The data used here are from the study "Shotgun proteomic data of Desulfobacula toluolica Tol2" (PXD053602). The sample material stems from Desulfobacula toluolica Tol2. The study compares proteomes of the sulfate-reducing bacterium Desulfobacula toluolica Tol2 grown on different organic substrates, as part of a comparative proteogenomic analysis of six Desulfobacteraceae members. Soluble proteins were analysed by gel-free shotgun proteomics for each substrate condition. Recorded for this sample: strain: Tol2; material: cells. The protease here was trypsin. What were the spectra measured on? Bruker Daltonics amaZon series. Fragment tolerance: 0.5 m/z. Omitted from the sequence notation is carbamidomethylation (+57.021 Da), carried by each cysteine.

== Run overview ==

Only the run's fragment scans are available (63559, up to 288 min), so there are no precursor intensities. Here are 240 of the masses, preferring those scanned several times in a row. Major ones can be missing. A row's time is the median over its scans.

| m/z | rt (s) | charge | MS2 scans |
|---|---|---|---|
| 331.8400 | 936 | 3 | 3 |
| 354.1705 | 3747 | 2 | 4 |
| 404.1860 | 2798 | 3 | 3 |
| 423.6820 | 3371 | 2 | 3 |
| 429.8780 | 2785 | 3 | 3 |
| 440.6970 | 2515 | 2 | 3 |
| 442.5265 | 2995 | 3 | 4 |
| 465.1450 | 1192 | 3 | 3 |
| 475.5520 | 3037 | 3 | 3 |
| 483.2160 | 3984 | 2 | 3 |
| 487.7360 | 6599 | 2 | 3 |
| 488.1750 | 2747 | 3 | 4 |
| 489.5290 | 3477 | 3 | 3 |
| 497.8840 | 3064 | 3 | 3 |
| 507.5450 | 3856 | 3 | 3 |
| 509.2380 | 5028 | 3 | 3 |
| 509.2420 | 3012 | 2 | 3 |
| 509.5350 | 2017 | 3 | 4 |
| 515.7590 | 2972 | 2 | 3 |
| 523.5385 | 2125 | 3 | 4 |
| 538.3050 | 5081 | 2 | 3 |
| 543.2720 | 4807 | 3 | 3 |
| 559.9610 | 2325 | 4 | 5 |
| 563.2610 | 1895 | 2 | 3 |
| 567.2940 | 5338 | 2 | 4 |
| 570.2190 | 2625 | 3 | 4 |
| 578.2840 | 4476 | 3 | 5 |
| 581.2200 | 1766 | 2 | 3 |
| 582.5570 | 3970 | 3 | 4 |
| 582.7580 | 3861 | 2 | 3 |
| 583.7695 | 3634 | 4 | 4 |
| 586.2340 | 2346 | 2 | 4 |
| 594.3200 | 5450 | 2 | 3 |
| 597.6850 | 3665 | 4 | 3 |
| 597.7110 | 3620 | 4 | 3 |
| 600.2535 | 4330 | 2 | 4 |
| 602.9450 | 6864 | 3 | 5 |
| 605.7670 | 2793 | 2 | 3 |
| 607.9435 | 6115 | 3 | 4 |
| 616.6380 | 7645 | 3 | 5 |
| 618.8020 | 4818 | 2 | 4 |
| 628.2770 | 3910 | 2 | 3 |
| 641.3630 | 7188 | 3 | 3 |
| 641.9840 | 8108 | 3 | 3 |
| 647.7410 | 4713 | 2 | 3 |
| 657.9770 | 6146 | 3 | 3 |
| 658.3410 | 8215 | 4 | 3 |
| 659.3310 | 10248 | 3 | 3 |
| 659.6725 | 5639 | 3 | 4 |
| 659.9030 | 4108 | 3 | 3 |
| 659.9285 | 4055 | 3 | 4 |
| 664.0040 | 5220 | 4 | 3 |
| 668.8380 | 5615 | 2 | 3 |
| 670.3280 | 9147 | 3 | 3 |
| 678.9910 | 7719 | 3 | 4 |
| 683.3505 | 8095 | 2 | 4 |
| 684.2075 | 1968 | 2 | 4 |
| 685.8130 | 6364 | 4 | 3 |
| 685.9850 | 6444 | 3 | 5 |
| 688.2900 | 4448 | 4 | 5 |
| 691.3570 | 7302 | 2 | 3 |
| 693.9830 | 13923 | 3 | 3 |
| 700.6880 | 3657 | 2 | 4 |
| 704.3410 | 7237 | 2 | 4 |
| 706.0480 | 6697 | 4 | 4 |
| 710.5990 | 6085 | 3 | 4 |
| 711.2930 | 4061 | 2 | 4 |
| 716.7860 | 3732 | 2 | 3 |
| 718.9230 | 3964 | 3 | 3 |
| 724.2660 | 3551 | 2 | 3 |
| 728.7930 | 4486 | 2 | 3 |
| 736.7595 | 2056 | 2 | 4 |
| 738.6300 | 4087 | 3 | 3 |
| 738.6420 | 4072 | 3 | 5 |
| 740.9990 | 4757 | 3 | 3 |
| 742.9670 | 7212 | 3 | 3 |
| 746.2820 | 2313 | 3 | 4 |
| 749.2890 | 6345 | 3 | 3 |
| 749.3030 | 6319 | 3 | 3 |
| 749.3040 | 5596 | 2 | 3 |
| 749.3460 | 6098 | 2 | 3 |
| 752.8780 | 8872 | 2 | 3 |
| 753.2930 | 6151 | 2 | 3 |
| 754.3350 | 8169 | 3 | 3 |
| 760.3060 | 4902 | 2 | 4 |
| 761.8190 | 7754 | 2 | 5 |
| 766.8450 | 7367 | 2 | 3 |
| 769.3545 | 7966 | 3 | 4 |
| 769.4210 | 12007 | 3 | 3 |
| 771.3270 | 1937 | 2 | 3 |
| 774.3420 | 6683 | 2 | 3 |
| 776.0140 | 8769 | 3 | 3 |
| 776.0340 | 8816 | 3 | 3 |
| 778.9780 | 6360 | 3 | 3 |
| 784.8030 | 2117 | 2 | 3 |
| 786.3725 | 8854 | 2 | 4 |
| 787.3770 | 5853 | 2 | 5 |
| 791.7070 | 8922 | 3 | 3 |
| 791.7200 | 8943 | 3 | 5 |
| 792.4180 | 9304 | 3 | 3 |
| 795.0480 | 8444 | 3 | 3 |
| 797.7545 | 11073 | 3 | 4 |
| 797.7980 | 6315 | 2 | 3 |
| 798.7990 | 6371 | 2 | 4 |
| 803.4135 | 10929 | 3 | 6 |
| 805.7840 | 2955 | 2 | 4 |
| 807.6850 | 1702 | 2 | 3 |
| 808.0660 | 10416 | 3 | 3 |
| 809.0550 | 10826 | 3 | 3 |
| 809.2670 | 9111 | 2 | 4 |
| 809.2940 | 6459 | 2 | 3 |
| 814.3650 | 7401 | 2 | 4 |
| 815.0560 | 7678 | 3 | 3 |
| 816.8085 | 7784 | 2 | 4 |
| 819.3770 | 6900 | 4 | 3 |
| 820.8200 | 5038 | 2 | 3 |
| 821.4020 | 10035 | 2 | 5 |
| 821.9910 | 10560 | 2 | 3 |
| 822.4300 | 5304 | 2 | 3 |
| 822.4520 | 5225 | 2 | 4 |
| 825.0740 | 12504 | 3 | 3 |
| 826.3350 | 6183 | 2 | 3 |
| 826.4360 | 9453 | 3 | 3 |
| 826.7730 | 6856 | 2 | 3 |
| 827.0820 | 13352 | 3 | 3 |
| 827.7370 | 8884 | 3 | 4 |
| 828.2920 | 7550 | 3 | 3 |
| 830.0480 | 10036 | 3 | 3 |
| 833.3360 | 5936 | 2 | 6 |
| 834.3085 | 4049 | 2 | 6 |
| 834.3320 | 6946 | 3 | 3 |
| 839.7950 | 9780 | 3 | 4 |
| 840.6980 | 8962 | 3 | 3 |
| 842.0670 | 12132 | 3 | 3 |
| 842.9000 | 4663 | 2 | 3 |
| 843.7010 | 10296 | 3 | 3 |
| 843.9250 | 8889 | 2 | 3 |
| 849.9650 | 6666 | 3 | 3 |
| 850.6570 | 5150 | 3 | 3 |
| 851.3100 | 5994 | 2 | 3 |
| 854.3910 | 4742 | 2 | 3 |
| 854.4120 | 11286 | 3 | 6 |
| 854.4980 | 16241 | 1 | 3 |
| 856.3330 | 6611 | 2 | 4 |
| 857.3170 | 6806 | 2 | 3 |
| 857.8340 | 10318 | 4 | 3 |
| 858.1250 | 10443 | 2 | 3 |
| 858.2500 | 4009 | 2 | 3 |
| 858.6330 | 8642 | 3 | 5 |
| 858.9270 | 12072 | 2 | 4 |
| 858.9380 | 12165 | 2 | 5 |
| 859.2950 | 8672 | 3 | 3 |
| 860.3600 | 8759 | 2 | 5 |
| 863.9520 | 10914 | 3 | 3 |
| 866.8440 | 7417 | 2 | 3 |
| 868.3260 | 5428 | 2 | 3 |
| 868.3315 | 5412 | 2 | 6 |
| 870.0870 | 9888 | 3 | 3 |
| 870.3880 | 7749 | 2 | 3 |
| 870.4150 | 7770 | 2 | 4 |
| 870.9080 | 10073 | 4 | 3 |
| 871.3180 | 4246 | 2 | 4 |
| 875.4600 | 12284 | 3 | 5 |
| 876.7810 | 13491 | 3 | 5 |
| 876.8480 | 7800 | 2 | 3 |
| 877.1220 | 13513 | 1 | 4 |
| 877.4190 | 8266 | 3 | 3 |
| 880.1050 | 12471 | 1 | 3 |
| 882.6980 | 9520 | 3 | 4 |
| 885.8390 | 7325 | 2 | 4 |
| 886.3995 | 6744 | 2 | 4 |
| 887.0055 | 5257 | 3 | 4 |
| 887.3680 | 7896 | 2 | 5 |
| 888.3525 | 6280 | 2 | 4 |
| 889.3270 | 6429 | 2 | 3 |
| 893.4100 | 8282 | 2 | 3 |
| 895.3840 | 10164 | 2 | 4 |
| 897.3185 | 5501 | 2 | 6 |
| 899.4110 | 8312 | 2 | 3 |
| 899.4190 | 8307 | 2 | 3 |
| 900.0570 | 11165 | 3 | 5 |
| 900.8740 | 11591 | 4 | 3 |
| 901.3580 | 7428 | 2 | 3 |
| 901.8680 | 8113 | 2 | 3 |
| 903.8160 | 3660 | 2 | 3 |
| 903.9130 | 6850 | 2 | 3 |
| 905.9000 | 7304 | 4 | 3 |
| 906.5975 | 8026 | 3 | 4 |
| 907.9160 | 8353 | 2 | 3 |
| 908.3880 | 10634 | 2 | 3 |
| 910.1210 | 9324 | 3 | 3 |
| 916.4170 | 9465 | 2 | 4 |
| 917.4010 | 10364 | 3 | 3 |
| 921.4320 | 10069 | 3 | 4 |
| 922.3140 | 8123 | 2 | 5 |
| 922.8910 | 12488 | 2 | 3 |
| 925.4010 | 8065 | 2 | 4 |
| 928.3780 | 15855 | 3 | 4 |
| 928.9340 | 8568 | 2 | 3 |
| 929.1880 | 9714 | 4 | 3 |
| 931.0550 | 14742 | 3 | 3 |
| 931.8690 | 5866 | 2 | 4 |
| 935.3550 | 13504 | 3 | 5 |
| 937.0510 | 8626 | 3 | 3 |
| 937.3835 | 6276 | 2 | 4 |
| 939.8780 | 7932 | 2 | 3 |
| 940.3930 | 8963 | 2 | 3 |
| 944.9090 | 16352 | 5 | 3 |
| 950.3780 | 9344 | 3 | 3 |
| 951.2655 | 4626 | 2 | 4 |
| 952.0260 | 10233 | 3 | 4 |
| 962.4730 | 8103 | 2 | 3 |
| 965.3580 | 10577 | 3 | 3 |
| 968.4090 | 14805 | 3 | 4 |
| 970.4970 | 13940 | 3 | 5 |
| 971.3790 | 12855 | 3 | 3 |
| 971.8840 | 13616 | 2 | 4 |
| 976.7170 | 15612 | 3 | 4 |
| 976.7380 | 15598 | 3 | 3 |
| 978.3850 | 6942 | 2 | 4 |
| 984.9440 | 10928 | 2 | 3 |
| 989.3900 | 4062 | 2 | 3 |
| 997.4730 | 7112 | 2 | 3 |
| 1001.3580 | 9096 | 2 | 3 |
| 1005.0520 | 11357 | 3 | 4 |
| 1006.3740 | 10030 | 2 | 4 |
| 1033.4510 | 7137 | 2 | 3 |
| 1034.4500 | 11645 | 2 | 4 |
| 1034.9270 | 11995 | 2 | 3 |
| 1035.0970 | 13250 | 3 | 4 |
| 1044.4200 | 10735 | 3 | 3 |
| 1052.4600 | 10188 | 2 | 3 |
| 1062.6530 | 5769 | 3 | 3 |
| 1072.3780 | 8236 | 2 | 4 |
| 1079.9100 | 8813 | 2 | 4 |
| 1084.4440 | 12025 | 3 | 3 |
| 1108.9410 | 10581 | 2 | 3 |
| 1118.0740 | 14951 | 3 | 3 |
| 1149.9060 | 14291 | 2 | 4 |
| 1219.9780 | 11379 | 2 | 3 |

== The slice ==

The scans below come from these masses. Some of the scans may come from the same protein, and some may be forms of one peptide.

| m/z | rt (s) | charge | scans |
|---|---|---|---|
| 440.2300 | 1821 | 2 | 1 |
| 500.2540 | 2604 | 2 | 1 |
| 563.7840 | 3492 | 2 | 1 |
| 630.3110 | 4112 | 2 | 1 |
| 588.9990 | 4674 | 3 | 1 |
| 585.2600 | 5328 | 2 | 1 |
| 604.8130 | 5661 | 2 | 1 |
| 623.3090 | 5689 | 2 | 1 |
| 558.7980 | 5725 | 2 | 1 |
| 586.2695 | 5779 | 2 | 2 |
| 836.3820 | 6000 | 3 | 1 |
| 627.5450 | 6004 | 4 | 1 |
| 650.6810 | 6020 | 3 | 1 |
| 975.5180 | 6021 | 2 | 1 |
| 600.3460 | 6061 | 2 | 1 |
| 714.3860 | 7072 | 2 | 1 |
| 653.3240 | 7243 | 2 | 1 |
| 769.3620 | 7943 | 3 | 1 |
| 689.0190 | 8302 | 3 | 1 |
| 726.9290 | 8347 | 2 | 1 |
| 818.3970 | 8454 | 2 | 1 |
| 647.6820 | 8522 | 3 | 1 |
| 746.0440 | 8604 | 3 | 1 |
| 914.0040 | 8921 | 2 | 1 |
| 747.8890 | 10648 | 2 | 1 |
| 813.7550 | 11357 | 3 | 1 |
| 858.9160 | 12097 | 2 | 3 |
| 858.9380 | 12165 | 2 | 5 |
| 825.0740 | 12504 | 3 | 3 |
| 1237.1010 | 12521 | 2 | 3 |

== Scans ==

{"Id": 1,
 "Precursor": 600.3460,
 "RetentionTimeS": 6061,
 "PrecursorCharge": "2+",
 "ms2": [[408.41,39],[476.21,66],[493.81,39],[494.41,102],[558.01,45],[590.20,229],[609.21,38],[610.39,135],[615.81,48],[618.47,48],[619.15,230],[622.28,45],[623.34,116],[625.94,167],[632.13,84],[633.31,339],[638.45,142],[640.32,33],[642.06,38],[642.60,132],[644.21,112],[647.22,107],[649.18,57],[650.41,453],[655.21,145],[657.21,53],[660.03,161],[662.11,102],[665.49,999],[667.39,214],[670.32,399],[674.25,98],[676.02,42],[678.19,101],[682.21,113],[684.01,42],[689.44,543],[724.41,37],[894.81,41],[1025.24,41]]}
Peak identities: 476.21 y4 | 590.20 y6 | 689.44 y7 | 493.81 y10²⁺ | 610.39 b6 | 667.39 b7 | 724.41 b8 | 650.41 b7-NH3
Assignment: VNALIVGGIGMR
Confidence in the match: almost certain

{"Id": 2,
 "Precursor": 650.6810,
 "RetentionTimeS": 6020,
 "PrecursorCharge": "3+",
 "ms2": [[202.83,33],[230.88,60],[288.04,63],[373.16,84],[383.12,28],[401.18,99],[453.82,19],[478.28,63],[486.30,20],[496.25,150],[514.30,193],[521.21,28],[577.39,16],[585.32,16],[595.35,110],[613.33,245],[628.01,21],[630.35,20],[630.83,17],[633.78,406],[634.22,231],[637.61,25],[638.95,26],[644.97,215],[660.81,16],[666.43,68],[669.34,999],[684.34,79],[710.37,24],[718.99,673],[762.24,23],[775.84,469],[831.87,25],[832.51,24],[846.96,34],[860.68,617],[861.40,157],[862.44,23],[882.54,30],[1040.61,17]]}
Peak identities: 1040.61 y10 | 521.21 y10²⁺ | 633.78 y12²⁺ | 669.34 y13²⁺ | 718.99 y14²⁺ | 775.84 y15²⁺ | 860.68 y17²⁺ | 288.04 b3 | 401.18 b4 | 613.33 b6 | 684.34 b7 | 383.12 b4-H2O | 496.25 b5-H2O | 595.35 b6-H2O | 666.43 b7-H2O | 373.16 a4 | 514.30 b5 or y5-NH3
Assignment: TEGLLVAPETSHAIAATIR
Confidence in the match: almost certain

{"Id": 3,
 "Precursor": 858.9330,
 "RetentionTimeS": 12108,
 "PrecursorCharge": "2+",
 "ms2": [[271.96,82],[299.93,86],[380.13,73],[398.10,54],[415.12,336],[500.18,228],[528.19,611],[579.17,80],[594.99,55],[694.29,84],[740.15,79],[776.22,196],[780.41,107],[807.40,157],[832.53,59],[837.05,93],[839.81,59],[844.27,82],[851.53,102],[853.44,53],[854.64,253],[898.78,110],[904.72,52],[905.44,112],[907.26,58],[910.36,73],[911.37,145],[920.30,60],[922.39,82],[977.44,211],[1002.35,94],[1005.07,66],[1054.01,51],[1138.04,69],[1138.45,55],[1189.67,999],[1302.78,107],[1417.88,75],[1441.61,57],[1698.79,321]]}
Peak identities: 579.17 y4 | 694.29 y5 | 807.40 y6 | 920.30 y7 | 977.44 y8 | 1189.67 y10 | 1302.78 y11 | 1417.88 y12 | 299.93 b2 | 415.12 b3 | 528.19 b4 | 740.15 b6 | 910.36 b8 | 1138.45 b10 | 398.10 b3-NH3 | 271.96 a2 | 500.18 a4
Assignment: WIDIPDGILDMLCR
Confidence in the match: almost certain

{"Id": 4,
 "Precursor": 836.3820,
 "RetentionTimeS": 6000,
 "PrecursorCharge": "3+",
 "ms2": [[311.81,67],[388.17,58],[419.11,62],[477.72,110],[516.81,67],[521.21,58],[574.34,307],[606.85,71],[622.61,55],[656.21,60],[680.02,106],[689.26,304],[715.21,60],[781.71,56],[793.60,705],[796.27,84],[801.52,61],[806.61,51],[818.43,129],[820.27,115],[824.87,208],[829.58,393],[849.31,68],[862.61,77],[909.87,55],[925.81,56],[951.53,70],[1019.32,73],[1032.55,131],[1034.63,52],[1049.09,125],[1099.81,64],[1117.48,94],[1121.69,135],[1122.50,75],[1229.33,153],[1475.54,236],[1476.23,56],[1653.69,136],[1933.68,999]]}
Peak identities: 388.17 y3 | 574.34 y5 | 689.26 y6 | 818.43 y7 | 1032.55 y9 | 516.81 y9²⁺ | 1019.32 y17²⁺ | 1121.69 y19²⁺ | 793.60 y20³⁺ | 1229.33 b11 | 1475.54 b13 | 796.27 b14²⁺ | 909.87 b16²⁺ | 1933.68 b17 | 1117.48 b20²⁺ | 680.02 y17³⁺ or b12-H2O²⁺
Assignment: AGHFGHCDVFTFVDVEDGEIKK
Confidence in the match: almost certain

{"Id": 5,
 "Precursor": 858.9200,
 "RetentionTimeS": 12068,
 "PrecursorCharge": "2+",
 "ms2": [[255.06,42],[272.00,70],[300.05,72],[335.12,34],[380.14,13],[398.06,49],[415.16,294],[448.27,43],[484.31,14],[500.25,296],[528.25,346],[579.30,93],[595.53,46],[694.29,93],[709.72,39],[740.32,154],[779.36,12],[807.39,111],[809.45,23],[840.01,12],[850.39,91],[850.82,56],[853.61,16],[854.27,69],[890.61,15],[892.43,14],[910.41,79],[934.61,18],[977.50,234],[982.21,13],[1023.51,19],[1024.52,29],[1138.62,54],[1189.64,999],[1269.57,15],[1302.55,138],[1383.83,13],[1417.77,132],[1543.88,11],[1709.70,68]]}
Same precursor as scan 3. Recurring here: that scan's b10, y4, y5, y6, y8, y10, y11 and y12.
Peak identities: 335.12 y2 | 448.27 y3 | 579.30 y4 | 694.29 y5 | 807.39 y6 | 977.50 y8 | 1189.64 y10 | 595.53 y10²⁺ | 1302.55 y11 | 1417.77 y12 | 300.05 b2 | 415.16 b3 | 528.25 b4 | 740.32 b6 | 910.41 b8 | 1023.51 b9 | 1138.62 b10 | 1269.57 b11 | 398.06 b3-NH3 | 779.36 b7-H2O | 892.43 b8-H2O | 500.25 a4
Assignment: WIDIPDGILDMLCR
Confidence in the match: almost certain

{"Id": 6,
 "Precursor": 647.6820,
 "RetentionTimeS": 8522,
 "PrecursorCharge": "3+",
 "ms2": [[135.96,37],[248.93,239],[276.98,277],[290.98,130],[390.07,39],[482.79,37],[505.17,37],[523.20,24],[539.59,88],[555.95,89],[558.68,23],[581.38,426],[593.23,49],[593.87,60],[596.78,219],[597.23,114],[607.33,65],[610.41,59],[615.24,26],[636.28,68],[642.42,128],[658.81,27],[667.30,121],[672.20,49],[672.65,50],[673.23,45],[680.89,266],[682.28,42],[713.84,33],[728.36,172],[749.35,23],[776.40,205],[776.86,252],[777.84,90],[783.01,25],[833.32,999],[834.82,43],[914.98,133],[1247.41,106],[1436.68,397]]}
Peak identities: 581.38 y5 | 290.98 y5²⁺ | 728.36 y6 | 482.79 y8²⁺ | 539.59 y9²⁺ | 596.78 y10²⁺ | 1436.68 y12 | 776.86 y13²⁺ | 833.32 y14²⁺ | 555.95 y14³⁺ | 914.98 y15²⁺ | 276.98 b2 | 390.07 b3 | 505.17 b4 | 636.28 b5 | 749.35 b6 | 607.33 b10²⁺ | 680.89 b11²⁺ | 248.93 a2 | 135.96 imm(Y)
Assignment: IYLDMINNHVFPVIPR
Confidence in the match: almost certain

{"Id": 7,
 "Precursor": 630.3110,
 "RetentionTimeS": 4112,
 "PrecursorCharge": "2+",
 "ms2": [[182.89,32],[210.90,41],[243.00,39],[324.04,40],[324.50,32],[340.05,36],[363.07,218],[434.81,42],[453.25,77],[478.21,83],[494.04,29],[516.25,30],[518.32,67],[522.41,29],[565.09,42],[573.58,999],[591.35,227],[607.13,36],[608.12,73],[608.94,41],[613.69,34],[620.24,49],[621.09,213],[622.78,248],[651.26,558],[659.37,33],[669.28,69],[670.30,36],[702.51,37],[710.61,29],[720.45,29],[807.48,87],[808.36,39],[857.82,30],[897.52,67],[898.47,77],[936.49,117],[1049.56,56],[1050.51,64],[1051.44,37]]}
Peak identities: 363.07 y3 | 478.21 y4 | 591.35 y5 | 720.45 y6 | 807.48 y7 | 936.49 y8 | 1049.56 y9 | 573.58 y10²⁺ | 324.04 b3 | 453.25 b4 | 669.28 b6 | 897.52 b8 | 522.41 b5-H2O | 651.26 b6-H2O | 621.09 precursor-H2O²⁺ | 670.30 b6 iso1 | 808.36 y7 iso1
Assignment: IPIESEIDTSR
Confidence in the match: almost certain

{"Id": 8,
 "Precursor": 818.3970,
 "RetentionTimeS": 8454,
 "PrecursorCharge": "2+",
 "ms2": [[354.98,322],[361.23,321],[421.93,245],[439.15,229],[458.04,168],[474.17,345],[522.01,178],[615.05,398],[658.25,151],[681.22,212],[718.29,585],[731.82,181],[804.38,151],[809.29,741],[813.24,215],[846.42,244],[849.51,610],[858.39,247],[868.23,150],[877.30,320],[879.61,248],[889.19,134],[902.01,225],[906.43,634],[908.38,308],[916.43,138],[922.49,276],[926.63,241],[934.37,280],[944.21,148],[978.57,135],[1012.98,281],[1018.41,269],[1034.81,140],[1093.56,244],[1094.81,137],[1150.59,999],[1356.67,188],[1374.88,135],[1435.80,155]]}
Peak identities: 361.23 y3 | 474.17 y4 | 849.51 y7 | 978.57 y8 | 1093.56 y9 | 1150.59 y10 | 1435.80 y13 | 718.29 y13²⁺ | 658.25 b7 | 934.37 b9 | 916.43 b9-H2O | 1356.67 b13-H2O | 809.29 precursor-H2O²⁺
Assignment: SIDGLGDEFEVIVDK
Confidence in the match: almost certain

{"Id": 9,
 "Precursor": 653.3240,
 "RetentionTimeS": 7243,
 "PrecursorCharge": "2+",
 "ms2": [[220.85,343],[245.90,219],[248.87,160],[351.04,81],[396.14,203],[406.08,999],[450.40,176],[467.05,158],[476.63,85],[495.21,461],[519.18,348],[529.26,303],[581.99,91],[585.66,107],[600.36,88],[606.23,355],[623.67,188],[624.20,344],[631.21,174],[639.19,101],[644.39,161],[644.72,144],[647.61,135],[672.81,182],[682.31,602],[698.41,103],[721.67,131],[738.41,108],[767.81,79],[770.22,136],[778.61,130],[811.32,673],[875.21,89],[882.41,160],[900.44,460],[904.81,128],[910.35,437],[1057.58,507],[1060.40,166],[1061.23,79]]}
Peak identities: 406.08 y3 | 519.18 y4 | 682.31 y5 | 811.32 y6 | 910.35 y7 | 1057.58 y8 | 529.26 y8²⁺ | 396.14 b3 | 495.21 b4 | 624.20 b5 | 900.44 b7 | 1060.40 b8 | 606.23 b5-H2O | 882.41 b7-H2O | 644.39 precursor-H2O²⁺ | 1061.23 b8 iso1
Assignment: TFFVEYLCAR
Confidence in the match: almost certain

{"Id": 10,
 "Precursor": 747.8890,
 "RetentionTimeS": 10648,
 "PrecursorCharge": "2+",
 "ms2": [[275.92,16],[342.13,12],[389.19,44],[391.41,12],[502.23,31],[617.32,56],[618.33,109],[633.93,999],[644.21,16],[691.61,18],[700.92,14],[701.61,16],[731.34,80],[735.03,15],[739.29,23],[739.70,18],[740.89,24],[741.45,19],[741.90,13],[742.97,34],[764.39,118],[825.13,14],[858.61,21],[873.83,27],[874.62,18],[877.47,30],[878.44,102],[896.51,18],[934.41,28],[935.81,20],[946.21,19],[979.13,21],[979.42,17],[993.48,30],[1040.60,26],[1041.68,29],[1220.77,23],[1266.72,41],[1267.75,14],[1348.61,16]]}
Peak identities: 389.19 y3 | 502.23 y4 | 617.32 y5 | 764.39 y6 | 877.47 y7 | 1040.60 y8 | 1266.72 y10 | 633.93 y10²⁺ | 618.33 b5 | 731.34 b6 | 878.44 b7 | 993.48 b8 | 1348.61 b11 | 1267.75 y10 iso1
Assignment: LDPEYLFDLIEK
Confidence in the match: almost certain

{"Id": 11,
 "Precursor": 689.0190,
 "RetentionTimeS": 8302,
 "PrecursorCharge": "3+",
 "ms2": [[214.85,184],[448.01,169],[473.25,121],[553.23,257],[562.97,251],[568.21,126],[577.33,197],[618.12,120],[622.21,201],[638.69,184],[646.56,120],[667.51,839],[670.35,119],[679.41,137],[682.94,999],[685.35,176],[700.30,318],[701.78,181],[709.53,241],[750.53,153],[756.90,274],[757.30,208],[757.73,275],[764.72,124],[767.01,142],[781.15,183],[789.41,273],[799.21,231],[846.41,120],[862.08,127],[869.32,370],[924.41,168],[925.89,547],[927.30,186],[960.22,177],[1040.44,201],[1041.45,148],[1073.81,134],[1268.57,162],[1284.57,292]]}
Peak identities: 553.23 y5 | 781.15 y7 | 638.69 y12²⁺ | 869.32 y16²⁺ | 925.89 y17²⁺ | 214.85 b2 | 789.41 b7 | 846.41 b8 | 1040.44 b10 | 577.33 b11²⁺ | 1284.57 b12 | 700.30 b13²⁺ | 756.90 b14²⁺ | 924.41 b17²⁺ | 960.22 b18²⁺ | 685.35 b6-NH3 | 568.21 b11-H2O²⁺ | 1041.45 b10 iso1
Assignment: TIIFNLSGHGLMDLN(deam)GYAK
Confidence in the match: highly likely

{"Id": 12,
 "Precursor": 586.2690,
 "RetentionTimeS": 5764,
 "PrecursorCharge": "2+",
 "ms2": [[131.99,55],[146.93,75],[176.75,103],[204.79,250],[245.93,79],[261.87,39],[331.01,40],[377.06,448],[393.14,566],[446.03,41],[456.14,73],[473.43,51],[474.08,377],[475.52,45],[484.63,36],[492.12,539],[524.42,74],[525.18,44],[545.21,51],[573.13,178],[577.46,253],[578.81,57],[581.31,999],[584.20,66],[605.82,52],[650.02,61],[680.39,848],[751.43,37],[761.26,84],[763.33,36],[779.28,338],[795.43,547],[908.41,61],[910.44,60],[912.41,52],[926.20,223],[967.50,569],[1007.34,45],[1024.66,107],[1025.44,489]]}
Peak identities: 146.93 y1 | 393.14 y3 | 524.42 y4 | 581.31 y5 | 680.39 y6 | 795.43 y7 | 910.44 y8 | 967.50 y9 | 1024.66 y10 | 204.79 b2 | 377.06 b4 | 492.12 b5 | 779.28 b8 | 926.20 b9 | 1025.44 b10 | 474.08 b5-H2O | 573.13 b6-H2O | 761.26 b8-H2O | 908.41 b9-H2O | 577.46 precursor-H2O²⁺
Assignment: FGGDDVGMFVK
Confidence in the match: almost certain

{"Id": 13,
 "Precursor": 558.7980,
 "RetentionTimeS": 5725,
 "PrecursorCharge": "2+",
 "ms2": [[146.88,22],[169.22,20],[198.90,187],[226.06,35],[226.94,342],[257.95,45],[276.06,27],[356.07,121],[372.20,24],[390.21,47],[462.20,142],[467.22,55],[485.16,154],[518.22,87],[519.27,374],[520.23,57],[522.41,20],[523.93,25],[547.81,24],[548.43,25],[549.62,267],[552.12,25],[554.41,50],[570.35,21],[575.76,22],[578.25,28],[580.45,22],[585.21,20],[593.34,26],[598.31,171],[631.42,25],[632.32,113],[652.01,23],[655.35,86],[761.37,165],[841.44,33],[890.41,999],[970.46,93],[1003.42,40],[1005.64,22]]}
Peak identities: 276.06 y2 | 462.20 y3 | 519.27 y4 | 632.32 y5 | 761.37 y6 | 890.41 y7 | 1003.42 y8 | 356.07 b3 | 485.16 b4 | 598.31 b5 | 655.35 b6 | 841.44 b7 | 970.46 b8 | 372.20 y6-H2O²⁺ | 467.22 b4-H2O | 570.35 a5 | 549.62 precursor-H2O²⁺ | 520.23 y4 iso1
Assignment: ILEELGWEK
Confidence in the match: almost certain

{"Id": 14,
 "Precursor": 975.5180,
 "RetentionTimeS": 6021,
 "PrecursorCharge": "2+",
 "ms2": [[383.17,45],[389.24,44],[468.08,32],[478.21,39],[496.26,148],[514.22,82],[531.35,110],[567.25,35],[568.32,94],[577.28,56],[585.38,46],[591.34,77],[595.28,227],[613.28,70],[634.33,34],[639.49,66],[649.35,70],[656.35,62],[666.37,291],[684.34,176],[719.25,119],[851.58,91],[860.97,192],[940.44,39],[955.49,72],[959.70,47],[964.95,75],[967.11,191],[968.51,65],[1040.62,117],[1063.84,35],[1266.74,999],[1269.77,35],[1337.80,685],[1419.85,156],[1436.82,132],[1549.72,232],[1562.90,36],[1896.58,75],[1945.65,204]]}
Same neutral mass as scan 2, in a different charge state and at about the same time. Shared peaks include scan 2's b6, b7, y10, y14²⁺ and y17²⁺.
Peak identities: 389.24 y3 | 531.35 y5 | 1040.62 y10 | 1266.74 y12 | 634.33 y12²⁺ | 1337.80 y13 | 1436.82 y14 | 719.25 y14²⁺ | 1549.72 y15 | 860.97 y17²⁺ | 514.22 b5 | 613.28 b6 | 684.34 b7 | 1419.85 b14 | 851.58 y17-H2O²⁺ | 383.17 b4-H2O | 496.26 b5-H2O | 595.28 b6-H2O | 666.37 b7-H2O | 656.35 a7
Assignment: TEGLLVAPETSHAIAATIR
Confidence in the match: almost certain

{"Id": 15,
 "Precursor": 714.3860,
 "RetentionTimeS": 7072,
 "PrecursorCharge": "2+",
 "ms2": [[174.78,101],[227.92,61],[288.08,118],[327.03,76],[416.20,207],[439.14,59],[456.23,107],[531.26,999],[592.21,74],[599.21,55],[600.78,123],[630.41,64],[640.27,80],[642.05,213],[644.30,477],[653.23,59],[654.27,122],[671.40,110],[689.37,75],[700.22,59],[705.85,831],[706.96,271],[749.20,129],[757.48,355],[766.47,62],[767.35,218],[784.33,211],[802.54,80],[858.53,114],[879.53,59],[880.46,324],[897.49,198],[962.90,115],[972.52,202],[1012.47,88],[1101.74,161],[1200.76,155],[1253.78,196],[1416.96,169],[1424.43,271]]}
Peak identities: 288.08 y2 | 416.20 y3 | 531.26 y4 | 644.30 y5 | 757.48 y6 | 858.53 y7 | 972.52 y8 | 1101.74 y9 | 1200.76 y10 | 600.78 y10²⁺ | 227.92 b2 | 327.03 b3 | 456.23 b4 | 671.40 b6 | 784.33 b7 | 897.49 b8 | 1012.47 b9 | 1253.78 b11 | 439.14 b4-NH3 | 653.23 b6-H2O | 654.27 b6-NH3 | 766.47 b7-H2O | 767.35 b7-NH3 | 879.53 b8-H2O | 880.46 b8-NH3 | 705.85 precursor-H2O²⁺
Assignment: LNVENTLIDQLR
Confidence in the match: almost certain

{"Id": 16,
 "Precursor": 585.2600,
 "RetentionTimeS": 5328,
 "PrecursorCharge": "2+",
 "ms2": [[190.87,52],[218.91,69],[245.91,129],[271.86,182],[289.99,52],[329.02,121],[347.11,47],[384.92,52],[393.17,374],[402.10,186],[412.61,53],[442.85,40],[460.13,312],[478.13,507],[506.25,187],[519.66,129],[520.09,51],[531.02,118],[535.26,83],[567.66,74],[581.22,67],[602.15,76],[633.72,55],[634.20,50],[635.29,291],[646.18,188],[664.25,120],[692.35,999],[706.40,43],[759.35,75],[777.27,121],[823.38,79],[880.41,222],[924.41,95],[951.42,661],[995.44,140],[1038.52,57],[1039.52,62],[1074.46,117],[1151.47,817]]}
Peak identities: 393.17 y3 | 506.25 y4 | 635.29 y5 | 692.35 y6 | 823.38 y7 | 880.41 y8 | 951.42 y9 | 1038.52 y10 | 519.66 y10²⁺ | 218.91 b2 | 289.99 b3 | 347.11 b4 | 478.13 b5 | 535.26 b6 | 664.25 b7 | 777.27 b8 | 924.41 b9 | 995.44 b10 | 329.02 b4-H2O | 460.13 b5-H2O | 646.18 b7-H2O | 759.35 b8-H2O
Assignment: MSAGMGELFAR
Confidence in the match: almost certain

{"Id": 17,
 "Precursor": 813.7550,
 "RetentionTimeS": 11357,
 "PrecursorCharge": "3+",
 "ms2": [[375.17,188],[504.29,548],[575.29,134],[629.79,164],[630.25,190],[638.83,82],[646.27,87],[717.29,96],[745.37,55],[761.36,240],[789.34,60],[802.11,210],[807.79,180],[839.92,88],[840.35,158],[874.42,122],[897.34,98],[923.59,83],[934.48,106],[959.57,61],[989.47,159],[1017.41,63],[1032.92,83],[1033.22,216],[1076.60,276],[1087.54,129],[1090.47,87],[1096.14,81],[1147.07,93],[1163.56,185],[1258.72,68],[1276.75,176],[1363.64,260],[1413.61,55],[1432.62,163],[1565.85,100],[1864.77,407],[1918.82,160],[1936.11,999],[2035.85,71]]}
Peak identities: 375.17 y3 | 504.29 y4 | 575.29 y5 | 646.27 y6 | 761.36 y7 | 874.42 y8 | 989.47 y9 | 1163.56 y11 | 1096.14 y21²⁺ | 934.48 b8 | 1276.75 b12 | 638.83 b12²⁺ | 1565.85 b15 | 840.35 b16²⁺ | 897.34 b17²⁺ | 1864.77 b18 | 1936.11 b19 | 1033.22 b20²⁺ | 1147.07 b22²⁺ | 1258.72 b12-H2O | 629.79 b12-H2O²⁺ | 959.57 b19-H2O²⁺ | 1076.60 b10 or y10 | 1087.54 y21-NH3²⁺ or y21-H2O²⁺ | 1363.64 y13 or b13 | 807.79 precursor-H2O³⁺
Assignment: TFFNPTILAATVSSDIDAAELDK
Confidence in the match: almost certain

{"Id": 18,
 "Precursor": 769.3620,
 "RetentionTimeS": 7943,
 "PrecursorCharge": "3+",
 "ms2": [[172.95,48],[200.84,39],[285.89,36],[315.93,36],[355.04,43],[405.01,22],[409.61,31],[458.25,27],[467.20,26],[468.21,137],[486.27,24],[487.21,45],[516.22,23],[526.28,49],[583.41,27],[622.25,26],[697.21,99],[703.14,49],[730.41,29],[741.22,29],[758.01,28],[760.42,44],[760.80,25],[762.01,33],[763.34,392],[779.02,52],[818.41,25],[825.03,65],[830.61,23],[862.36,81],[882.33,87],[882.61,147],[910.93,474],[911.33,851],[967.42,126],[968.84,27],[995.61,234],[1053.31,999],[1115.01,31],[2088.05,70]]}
Peak identities: 516.22 y9²⁺ | 622.25 y11²⁺ | 760.42 y13²⁺ | 825.03 y14²⁺ | 882.61 y15²⁺ | 911.33 y16²⁺ | 967.42 y17²⁺ | 995.61 y18²⁺ | 1053.31 y19²⁺ | 315.93 b3 | 487.21 y4-NH3 | 2088.05 y19-H2O | 355.04 b4-H2O | 468.21 b5-H2O | 172.95 a2 | 763.34 precursor-H2O³⁺
Assignment: SIDGLGDEFEVIVDKQGDVDR
Confidence in the match: almost certain

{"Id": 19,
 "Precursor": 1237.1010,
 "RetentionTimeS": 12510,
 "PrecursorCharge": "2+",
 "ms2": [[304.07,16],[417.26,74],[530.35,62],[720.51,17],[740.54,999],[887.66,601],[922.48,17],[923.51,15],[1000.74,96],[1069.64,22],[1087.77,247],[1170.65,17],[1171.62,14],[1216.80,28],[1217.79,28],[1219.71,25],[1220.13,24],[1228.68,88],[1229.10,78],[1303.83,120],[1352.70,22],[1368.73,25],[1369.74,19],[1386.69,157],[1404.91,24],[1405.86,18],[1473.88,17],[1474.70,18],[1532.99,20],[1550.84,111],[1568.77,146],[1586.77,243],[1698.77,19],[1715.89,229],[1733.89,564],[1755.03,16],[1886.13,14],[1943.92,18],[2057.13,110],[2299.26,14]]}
Peak identities: 417.26 y3 | 530.35 y4 | 740.54 y6 | 887.66 y7 | 1000.74 y8 | 1087.77 y9 | 1216.80 y10 | 1303.83 y11 | 1404.91 y12 | 720.51 b7 | 922.48 b9 | 1069.64 b10 | 1170.65 b11 | 1386.69 b13 | 1586.77 b15 | 1733.89 b16 | 2057.13 b19 | 2299.26 b21 | 1368.73 b13-H2O | 1568.77 b15-H2O | 1715.89 b16-H2O | 1171.62 b11 iso1 | 1405.86 y12 iso1
Assignment: YGGIVVMSDFTSESLFPLLLER
Confidence in the match: almost certain

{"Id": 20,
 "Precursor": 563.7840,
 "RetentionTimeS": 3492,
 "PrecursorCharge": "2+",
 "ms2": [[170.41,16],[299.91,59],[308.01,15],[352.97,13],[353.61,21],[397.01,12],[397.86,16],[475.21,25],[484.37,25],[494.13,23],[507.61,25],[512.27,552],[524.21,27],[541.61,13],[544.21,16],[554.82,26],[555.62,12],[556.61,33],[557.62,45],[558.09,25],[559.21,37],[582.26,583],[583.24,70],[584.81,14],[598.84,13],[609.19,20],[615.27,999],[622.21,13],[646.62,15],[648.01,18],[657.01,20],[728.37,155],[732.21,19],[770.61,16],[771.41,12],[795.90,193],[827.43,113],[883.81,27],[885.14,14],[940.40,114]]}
Peak identities: 615.27 y5 | 728.37 y6 | 827.43 y7 | 940.40 y8 | 512.27 b5 | 494.13 b5-H2O | 484.37 a5 | 554.82 precursor-H2O²⁺
Assignment: GEIVIPCNPK
Confidence in the match: highly likely

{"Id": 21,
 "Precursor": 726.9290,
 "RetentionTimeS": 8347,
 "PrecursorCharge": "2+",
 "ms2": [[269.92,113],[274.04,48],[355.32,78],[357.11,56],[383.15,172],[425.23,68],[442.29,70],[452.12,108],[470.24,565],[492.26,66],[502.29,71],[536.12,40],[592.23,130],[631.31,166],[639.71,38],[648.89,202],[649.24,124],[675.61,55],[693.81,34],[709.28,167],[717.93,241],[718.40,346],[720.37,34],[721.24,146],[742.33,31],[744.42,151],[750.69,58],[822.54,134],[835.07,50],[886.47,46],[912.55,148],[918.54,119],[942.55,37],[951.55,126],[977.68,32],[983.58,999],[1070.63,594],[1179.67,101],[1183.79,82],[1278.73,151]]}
Peak identities: 274.04 y2 | 502.29 y4 | 631.31 y5 | 744.42 y6 | 886.47 y8 | 983.58 y9 | 492.26 y9²⁺ | 1070.63 y10 | 1183.79 y11 | 592.23 y11²⁺ | 648.89 y12²⁺ | 383.15 b4 | 470.24 b5 | 709.28 b8 | 822.54 b9 | 951.55 b10 | 1179.67 b12 | 1278.73 b13 | 442.29 a5 | 718.40 precursor-H2O²⁺
Assignment: GVLLSPAAIEEVVR
Confidence in the match: almost certain

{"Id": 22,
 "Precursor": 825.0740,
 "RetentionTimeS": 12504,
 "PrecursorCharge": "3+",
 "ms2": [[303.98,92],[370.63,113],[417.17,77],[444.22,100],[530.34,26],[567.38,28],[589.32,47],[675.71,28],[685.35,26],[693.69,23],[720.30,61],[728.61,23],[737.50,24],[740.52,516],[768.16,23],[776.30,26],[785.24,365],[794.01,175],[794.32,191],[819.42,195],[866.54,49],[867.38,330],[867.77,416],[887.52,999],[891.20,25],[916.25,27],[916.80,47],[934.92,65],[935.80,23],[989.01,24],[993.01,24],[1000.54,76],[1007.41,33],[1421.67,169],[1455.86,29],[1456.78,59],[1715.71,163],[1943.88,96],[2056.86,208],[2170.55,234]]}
Same neutral mass as scan 19, at another charge and at about the same time. The peaks in common include that scan's b7, b19, y3, y4, y6, y7 and y8.
Peak identities: 303.98 y2 | 417.17 y3 | 530.34 y4 | 740.52 y6 | 370.63 y6²⁺ | 887.52 y7 | 444.22 y7²⁺ | 1000.54 y8 | 776.30 y13²⁺ | 993.01 y17²⁺ | 589.32 b6 | 720.30 b7 | 737.50 b14²⁺ | 794.32 b15²⁺ | 867.77 b16²⁺ | 1943.88 b18 | 2056.86 b19 | 785.24 b15-H2O²⁺ | 1715.71 b16-H2O | 819.42 precursor-H2O³⁺
Assignment: YGGIVVMSDFTSESLFPLLLER
Confidence in the match: highly likely

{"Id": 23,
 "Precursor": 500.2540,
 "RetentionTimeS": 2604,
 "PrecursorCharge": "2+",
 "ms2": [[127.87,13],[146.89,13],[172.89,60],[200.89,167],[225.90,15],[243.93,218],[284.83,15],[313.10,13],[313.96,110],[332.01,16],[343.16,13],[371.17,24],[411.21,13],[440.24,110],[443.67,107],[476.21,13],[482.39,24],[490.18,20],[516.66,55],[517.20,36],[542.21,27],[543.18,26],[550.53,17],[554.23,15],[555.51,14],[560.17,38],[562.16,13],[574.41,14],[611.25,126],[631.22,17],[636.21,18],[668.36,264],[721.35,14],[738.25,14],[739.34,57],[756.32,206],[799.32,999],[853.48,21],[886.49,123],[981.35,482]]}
Peak identities: 243.93 y2 | 343.16 y3 | 440.24 y4 | 611.25 y6 | 668.36 y7 | 799.32 y8 | 886.49 y9 | 443.67 y9²⁺ | 200.89 b2 | 560.17 b6 | 756.32 b8 | 853.48 b9 | 313.96 b3-H2O | 371.17 b4-H2O | 542.21 b6-H2O | 739.34 b8-NH3
Assignment: ISMGGNPVPK
Confidence in the match: almost certain

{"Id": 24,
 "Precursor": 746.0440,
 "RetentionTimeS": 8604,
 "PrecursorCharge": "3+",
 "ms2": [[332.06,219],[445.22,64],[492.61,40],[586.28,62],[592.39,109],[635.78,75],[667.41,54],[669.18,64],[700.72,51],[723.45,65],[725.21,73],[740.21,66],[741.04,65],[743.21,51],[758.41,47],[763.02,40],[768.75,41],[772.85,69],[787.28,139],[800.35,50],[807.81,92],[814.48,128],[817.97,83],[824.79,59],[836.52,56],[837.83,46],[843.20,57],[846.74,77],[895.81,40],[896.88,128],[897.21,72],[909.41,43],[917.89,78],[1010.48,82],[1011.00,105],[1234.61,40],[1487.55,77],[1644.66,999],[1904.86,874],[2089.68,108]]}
Peak identities: 332.06 y3 | 445.22 y4 | 592.39 y5 | 723.45 y6 | 836.52 y7 | 700.72 b14²⁺ | 1644.66 b16 | 896.88 b17²⁺ | 1904.86 b18 | 1010.48 b19²⁺ | 2089.68 b20 | 740.21 precursor-H2O³⁺
Assignment: VMPGKEAMEAAGVELMFLNAK
Confidence in the match: highly likely

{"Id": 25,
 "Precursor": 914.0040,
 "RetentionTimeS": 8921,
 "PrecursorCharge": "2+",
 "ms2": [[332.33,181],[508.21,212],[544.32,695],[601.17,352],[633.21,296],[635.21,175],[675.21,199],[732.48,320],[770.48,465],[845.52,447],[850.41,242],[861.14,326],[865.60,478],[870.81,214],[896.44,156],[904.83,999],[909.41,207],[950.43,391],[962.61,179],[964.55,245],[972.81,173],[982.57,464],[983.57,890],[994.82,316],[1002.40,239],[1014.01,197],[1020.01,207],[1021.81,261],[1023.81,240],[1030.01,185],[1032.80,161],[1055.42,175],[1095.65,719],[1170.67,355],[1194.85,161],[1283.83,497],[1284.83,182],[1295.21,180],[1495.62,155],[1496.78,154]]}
Peak identities: 332.33 y3 | 544.32 y5 | 770.48 y7 | 982.57 y9 | 1095.65 y10 | 1194.85 y11 | 633.21 b6 | 732.48 b7 | 845.52 b8 | 1170.67 b11 | 1283.83 b12 | 964.55 y9-H2O | 904.83 precursor-H2O²⁺ | 1284.83 b12 iso1
Assignment: LSAFDVVLPDIIPDKGK
Confidence in the match: highly likely

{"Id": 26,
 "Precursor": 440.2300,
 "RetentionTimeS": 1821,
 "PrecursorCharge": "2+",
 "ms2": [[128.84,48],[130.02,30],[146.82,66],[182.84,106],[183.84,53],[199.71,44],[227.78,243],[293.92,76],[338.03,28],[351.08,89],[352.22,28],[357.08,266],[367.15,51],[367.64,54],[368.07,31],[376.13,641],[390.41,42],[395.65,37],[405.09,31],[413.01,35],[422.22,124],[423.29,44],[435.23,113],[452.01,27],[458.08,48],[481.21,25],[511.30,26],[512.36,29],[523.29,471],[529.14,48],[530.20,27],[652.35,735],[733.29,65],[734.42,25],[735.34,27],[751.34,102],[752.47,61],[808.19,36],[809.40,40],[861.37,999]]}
Peak identities: 146.82 y1 | 293.92 y2 | 351.08 y3 | 422.22 y4 | 523.29 y5 | 652.35 y6 | 751.34 y7 | 376.13 y7²⁺ | 808.19 y8 | 227.78 b3 | 357.08 b4 | 458.08 b5 | 529.14 b6 | 352.22 y3 iso1 | 423.29 y4 iso1 | 752.47 y7 iso1
Assignment: AGVETAGFK
Confidence in the match: almost certain

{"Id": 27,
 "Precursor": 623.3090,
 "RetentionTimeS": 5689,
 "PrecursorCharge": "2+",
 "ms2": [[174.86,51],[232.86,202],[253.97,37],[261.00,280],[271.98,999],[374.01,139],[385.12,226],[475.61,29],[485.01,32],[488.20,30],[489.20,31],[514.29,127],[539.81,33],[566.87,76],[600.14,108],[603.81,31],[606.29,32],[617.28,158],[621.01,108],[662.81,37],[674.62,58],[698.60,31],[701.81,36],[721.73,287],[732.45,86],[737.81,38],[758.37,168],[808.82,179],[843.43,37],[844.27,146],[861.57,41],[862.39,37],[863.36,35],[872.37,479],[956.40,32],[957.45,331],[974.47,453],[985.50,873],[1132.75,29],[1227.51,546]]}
Peak identities: 174.86 y1 | 271.98 y2 | 385.12 y3 | 514.29 y4 | 758.37 y6 | 872.37 y7 | 985.50 y8 | 1132.75 y9 | 566.87 y9²⁺ | 261.00 b2 | 374.01 b3 | 488.20 b4 | 617.28 b5 | 732.45 b6 | 861.57 b7 | 974.47 b8 | 600.14 b5-NH3 | 843.43 b7-H2O | 844.27 b7-NH3 | 956.40 b8-H2O | 957.45 b8-NH3
Assignment: IFLNEDEIPR
Confidence in the match: almost certain

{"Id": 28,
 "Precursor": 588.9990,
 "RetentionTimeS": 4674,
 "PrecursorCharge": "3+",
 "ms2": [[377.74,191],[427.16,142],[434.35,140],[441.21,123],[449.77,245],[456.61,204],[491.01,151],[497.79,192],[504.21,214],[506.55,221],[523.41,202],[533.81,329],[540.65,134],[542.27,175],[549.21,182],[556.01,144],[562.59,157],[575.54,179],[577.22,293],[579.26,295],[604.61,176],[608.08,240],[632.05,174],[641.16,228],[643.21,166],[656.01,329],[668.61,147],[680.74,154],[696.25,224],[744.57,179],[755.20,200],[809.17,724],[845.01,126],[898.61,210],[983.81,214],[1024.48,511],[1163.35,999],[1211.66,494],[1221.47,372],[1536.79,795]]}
Peak identities: 542.27 y4 | 641.16 y5 | 377.74 y6²⁺ | 434.35 y7²⁺ | 491.01 y8²⁺ | 427.16 y11³⁺ | 1536.79 y13 | 656.01 b6 | 898.61 b8 | 449.77 b8²⁺ | 506.55 b9²⁺ | 562.59 b10²⁺ | 680.74 b12²⁺ | 809.17 b14²⁺ | 441.21 b8-NH3²⁺ or b8-H2O²⁺
Assignment: VEKEIGELLIVHEKE
Confidence in the match: almost certain

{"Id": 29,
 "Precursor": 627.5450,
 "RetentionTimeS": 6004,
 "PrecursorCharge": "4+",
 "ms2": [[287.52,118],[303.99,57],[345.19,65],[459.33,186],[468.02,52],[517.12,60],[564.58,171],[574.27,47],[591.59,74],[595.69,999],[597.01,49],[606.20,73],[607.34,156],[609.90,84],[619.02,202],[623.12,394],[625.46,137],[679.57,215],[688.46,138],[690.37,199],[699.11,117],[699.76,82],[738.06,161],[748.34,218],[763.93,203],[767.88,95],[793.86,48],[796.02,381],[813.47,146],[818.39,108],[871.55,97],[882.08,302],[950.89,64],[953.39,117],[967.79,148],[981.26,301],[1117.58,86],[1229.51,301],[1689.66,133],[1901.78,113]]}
Same neutral mass as scan 4, at another charge and at about the same time. Recurring here: scan 4's b11, b14²⁺, y5, y7 and y20³⁺.
Peak identities: 574.27 y5 | 287.52 y5²⁺ | 345.19 y6²⁺ | 818.39 y7 | 459.33 y8²⁺ | 690.37 y12²⁺ | 763.93 y13²⁺ | 813.47 y14²⁺ | 950.89 y16²⁺ | 699.11 y18³⁺ | 748.34 y19³⁺ | 793.86 y20³⁺ | 607.34 b6 | 303.99 b6²⁺ | 882.08 b8 | 981.26 b9 | 564.58 b10²⁺ | 1229.51 b11 | 688.46 b12²⁺ | 738.06 b13²⁺ | 796.02 b14²⁺ | 1689.66 b15 | 967.79 b17²⁺ | 606.20 b11-H2O²⁺ | 953.39 a9 | 623.12 precursor-H2O⁴⁺
Assignment: AGHFGHCDVFTFVDVEDGEIKK
Confidence in the match: almost certain

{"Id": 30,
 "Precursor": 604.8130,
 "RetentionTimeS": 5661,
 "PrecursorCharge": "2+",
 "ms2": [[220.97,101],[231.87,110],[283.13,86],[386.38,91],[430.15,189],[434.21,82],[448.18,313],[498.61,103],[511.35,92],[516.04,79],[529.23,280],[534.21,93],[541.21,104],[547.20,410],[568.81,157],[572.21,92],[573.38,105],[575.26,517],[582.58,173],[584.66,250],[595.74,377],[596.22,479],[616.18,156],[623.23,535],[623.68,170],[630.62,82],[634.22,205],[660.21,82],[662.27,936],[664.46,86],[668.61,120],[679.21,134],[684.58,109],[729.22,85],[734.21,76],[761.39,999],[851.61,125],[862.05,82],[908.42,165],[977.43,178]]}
Peak identities: 575.26 y5 | 662.27 y6 | 761.39 y7 | 908.42 y8 | 448.18 b5 | 547.20 b6 | 634.22 b7 | 977.43 b10 | 283.13 b4-H2O | 430.15 b5-H2O | 529.23 b6-H2O | 616.18 b7-H2O | 596.22 precursor-H2O²⁺
Assignment: AGATFVSPFVGR
Confidence in the match: almost certain

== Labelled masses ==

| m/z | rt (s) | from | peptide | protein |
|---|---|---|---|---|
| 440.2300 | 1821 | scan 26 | AGVETAGFK | cdhE |
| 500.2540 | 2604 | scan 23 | ISMGGNPVPK | trpB |
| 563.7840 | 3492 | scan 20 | GEIVIPCNPK | thiC2 |
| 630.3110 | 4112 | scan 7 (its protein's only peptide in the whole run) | IPIESEIDTSR | 2Fe-2S ferredoxin iron-sulfur protein (K0N586) (rests on one peptide) |
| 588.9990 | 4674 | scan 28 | VEKEIGELLIVHEKE | pal |
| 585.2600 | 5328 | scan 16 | MSAGMGELFAR | mvhD6 |
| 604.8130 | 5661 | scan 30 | AGATFVSPFVGR | talC |
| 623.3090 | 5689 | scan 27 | IFLNEDEIPR | trpB |
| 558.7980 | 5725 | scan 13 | ILEELGWEK | mvhD6 |
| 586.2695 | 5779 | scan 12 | FGGDDVGMFVK | cdhE |
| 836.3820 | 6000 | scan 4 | AGHFGHCDVFTFVDVEDGEIKK | Predicted dinitrogenase iron-molybdenum cofactor biosynthesis protein (K0NFI1) |
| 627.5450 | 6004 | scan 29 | AGHFGHCDVFTFVDVEDGEIKK | Predicted dinitrogenase iron-molybdenum cofactor biosynthesis protein (K0NFI1) |
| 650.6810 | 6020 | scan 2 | TEGLLVAPETSHAIAATIR | trpB |
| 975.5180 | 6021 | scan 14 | TEGLLVAPETSHAIAATIR | trpB |
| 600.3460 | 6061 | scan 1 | VNALIVGGIGMR | Predicted dinitrogenase iron-molybdenum cofactor biosynthesis protein (K0NFI1) |
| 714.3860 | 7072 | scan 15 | LNVENTLIDQLR | paaK |
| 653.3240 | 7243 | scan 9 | TFFVEYLCAR | prkA |
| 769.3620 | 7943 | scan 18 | SIDGLGDEFEVIVDKQGDVDR | paaK |
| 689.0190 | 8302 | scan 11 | TIIFNLSGHGLMDLN(deam)GYAK | trpB |
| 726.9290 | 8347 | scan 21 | GVLLSPAAIEEVVR | paaK |
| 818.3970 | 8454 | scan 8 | SIDGLGDEFEVIVDK | paaK |
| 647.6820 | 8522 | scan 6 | IYLDMINNHVFPVIPR | pal |
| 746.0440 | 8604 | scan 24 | VMPGKEAMEAAGVELMFLNAK | pal |
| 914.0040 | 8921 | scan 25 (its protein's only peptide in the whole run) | LSAFDVVLPDIIPDKGK | purC (rests on one peptide) |
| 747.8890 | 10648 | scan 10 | LDPEYLFDLIEK | thiC2 |
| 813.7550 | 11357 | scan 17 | TFFNPTILAATVSSDIDAAELDK | cdhE |
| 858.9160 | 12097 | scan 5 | WIDIPDGILDMLCR | trpB |
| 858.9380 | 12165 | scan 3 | WIDIPDGILDMLCR | trpB |
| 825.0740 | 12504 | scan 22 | YGGIVVMSDFTSESLFPLLLER | cdhE |
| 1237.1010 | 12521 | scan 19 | YGGIVVMSDFTSESLFPLLLER | cdhE |

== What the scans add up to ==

- Scans 1, 4 and 29: 2 peptides of Predicted dinitrogenase iron-molybdenum cofactor biosynthesis protein (TOL2_C17150, K0NFI1). These scans cover residues 21-42 and 68-79 of its 128 residues.
- Scans 2, 3, 5, 11, 14, 23 and 27: 5 peptides of Tryptophan synthase beta chain (trpB, K0NCF8). These scans cover residues 5-14, 61-74, 376-394, 407-425 and 447-456 of its 457 residues.
- Scans 6, 24 and 28: 3 peptides of Pal: predicted phenylalanine ammonia-lyase (pal, K0N7R8). These scans cover residues 127-142, 174-194 and 526-540 of its 540 residues.
- Scans 8, 15, 18 and 21: 4 peptides of PaaK: putative phenylacetate-CoA ligase (Aerobic) (paaK, K0NFK9). These scans cover residues 348-382 and 396-407 of its 440 residues.
- Scans 10 and 20: 2 peptides of Phosphomethylpyrimidine synthase (thiC2, K0NNC3). These scans cover residues 38-47 and 141-152 of its 434 residues.
- Scans 12, 17, 19, 22 and 26: 4 peptides of CdhE: CO dehydrogenase/acetyl-CoA synthase complex, gamma subunit (cdhE, K0NHK3). These scans cover residues 87-109, 170-178, 289-310 and 384-394 of its 446 residues.
- Scans 13 and 16: 2 peptides of MvhD6: methyl-viologen-reducing hydrogenase, delta subunit (mvhD6, K0NHG8). These scans cover residues 91-99 and 107-117 of its 147 residues.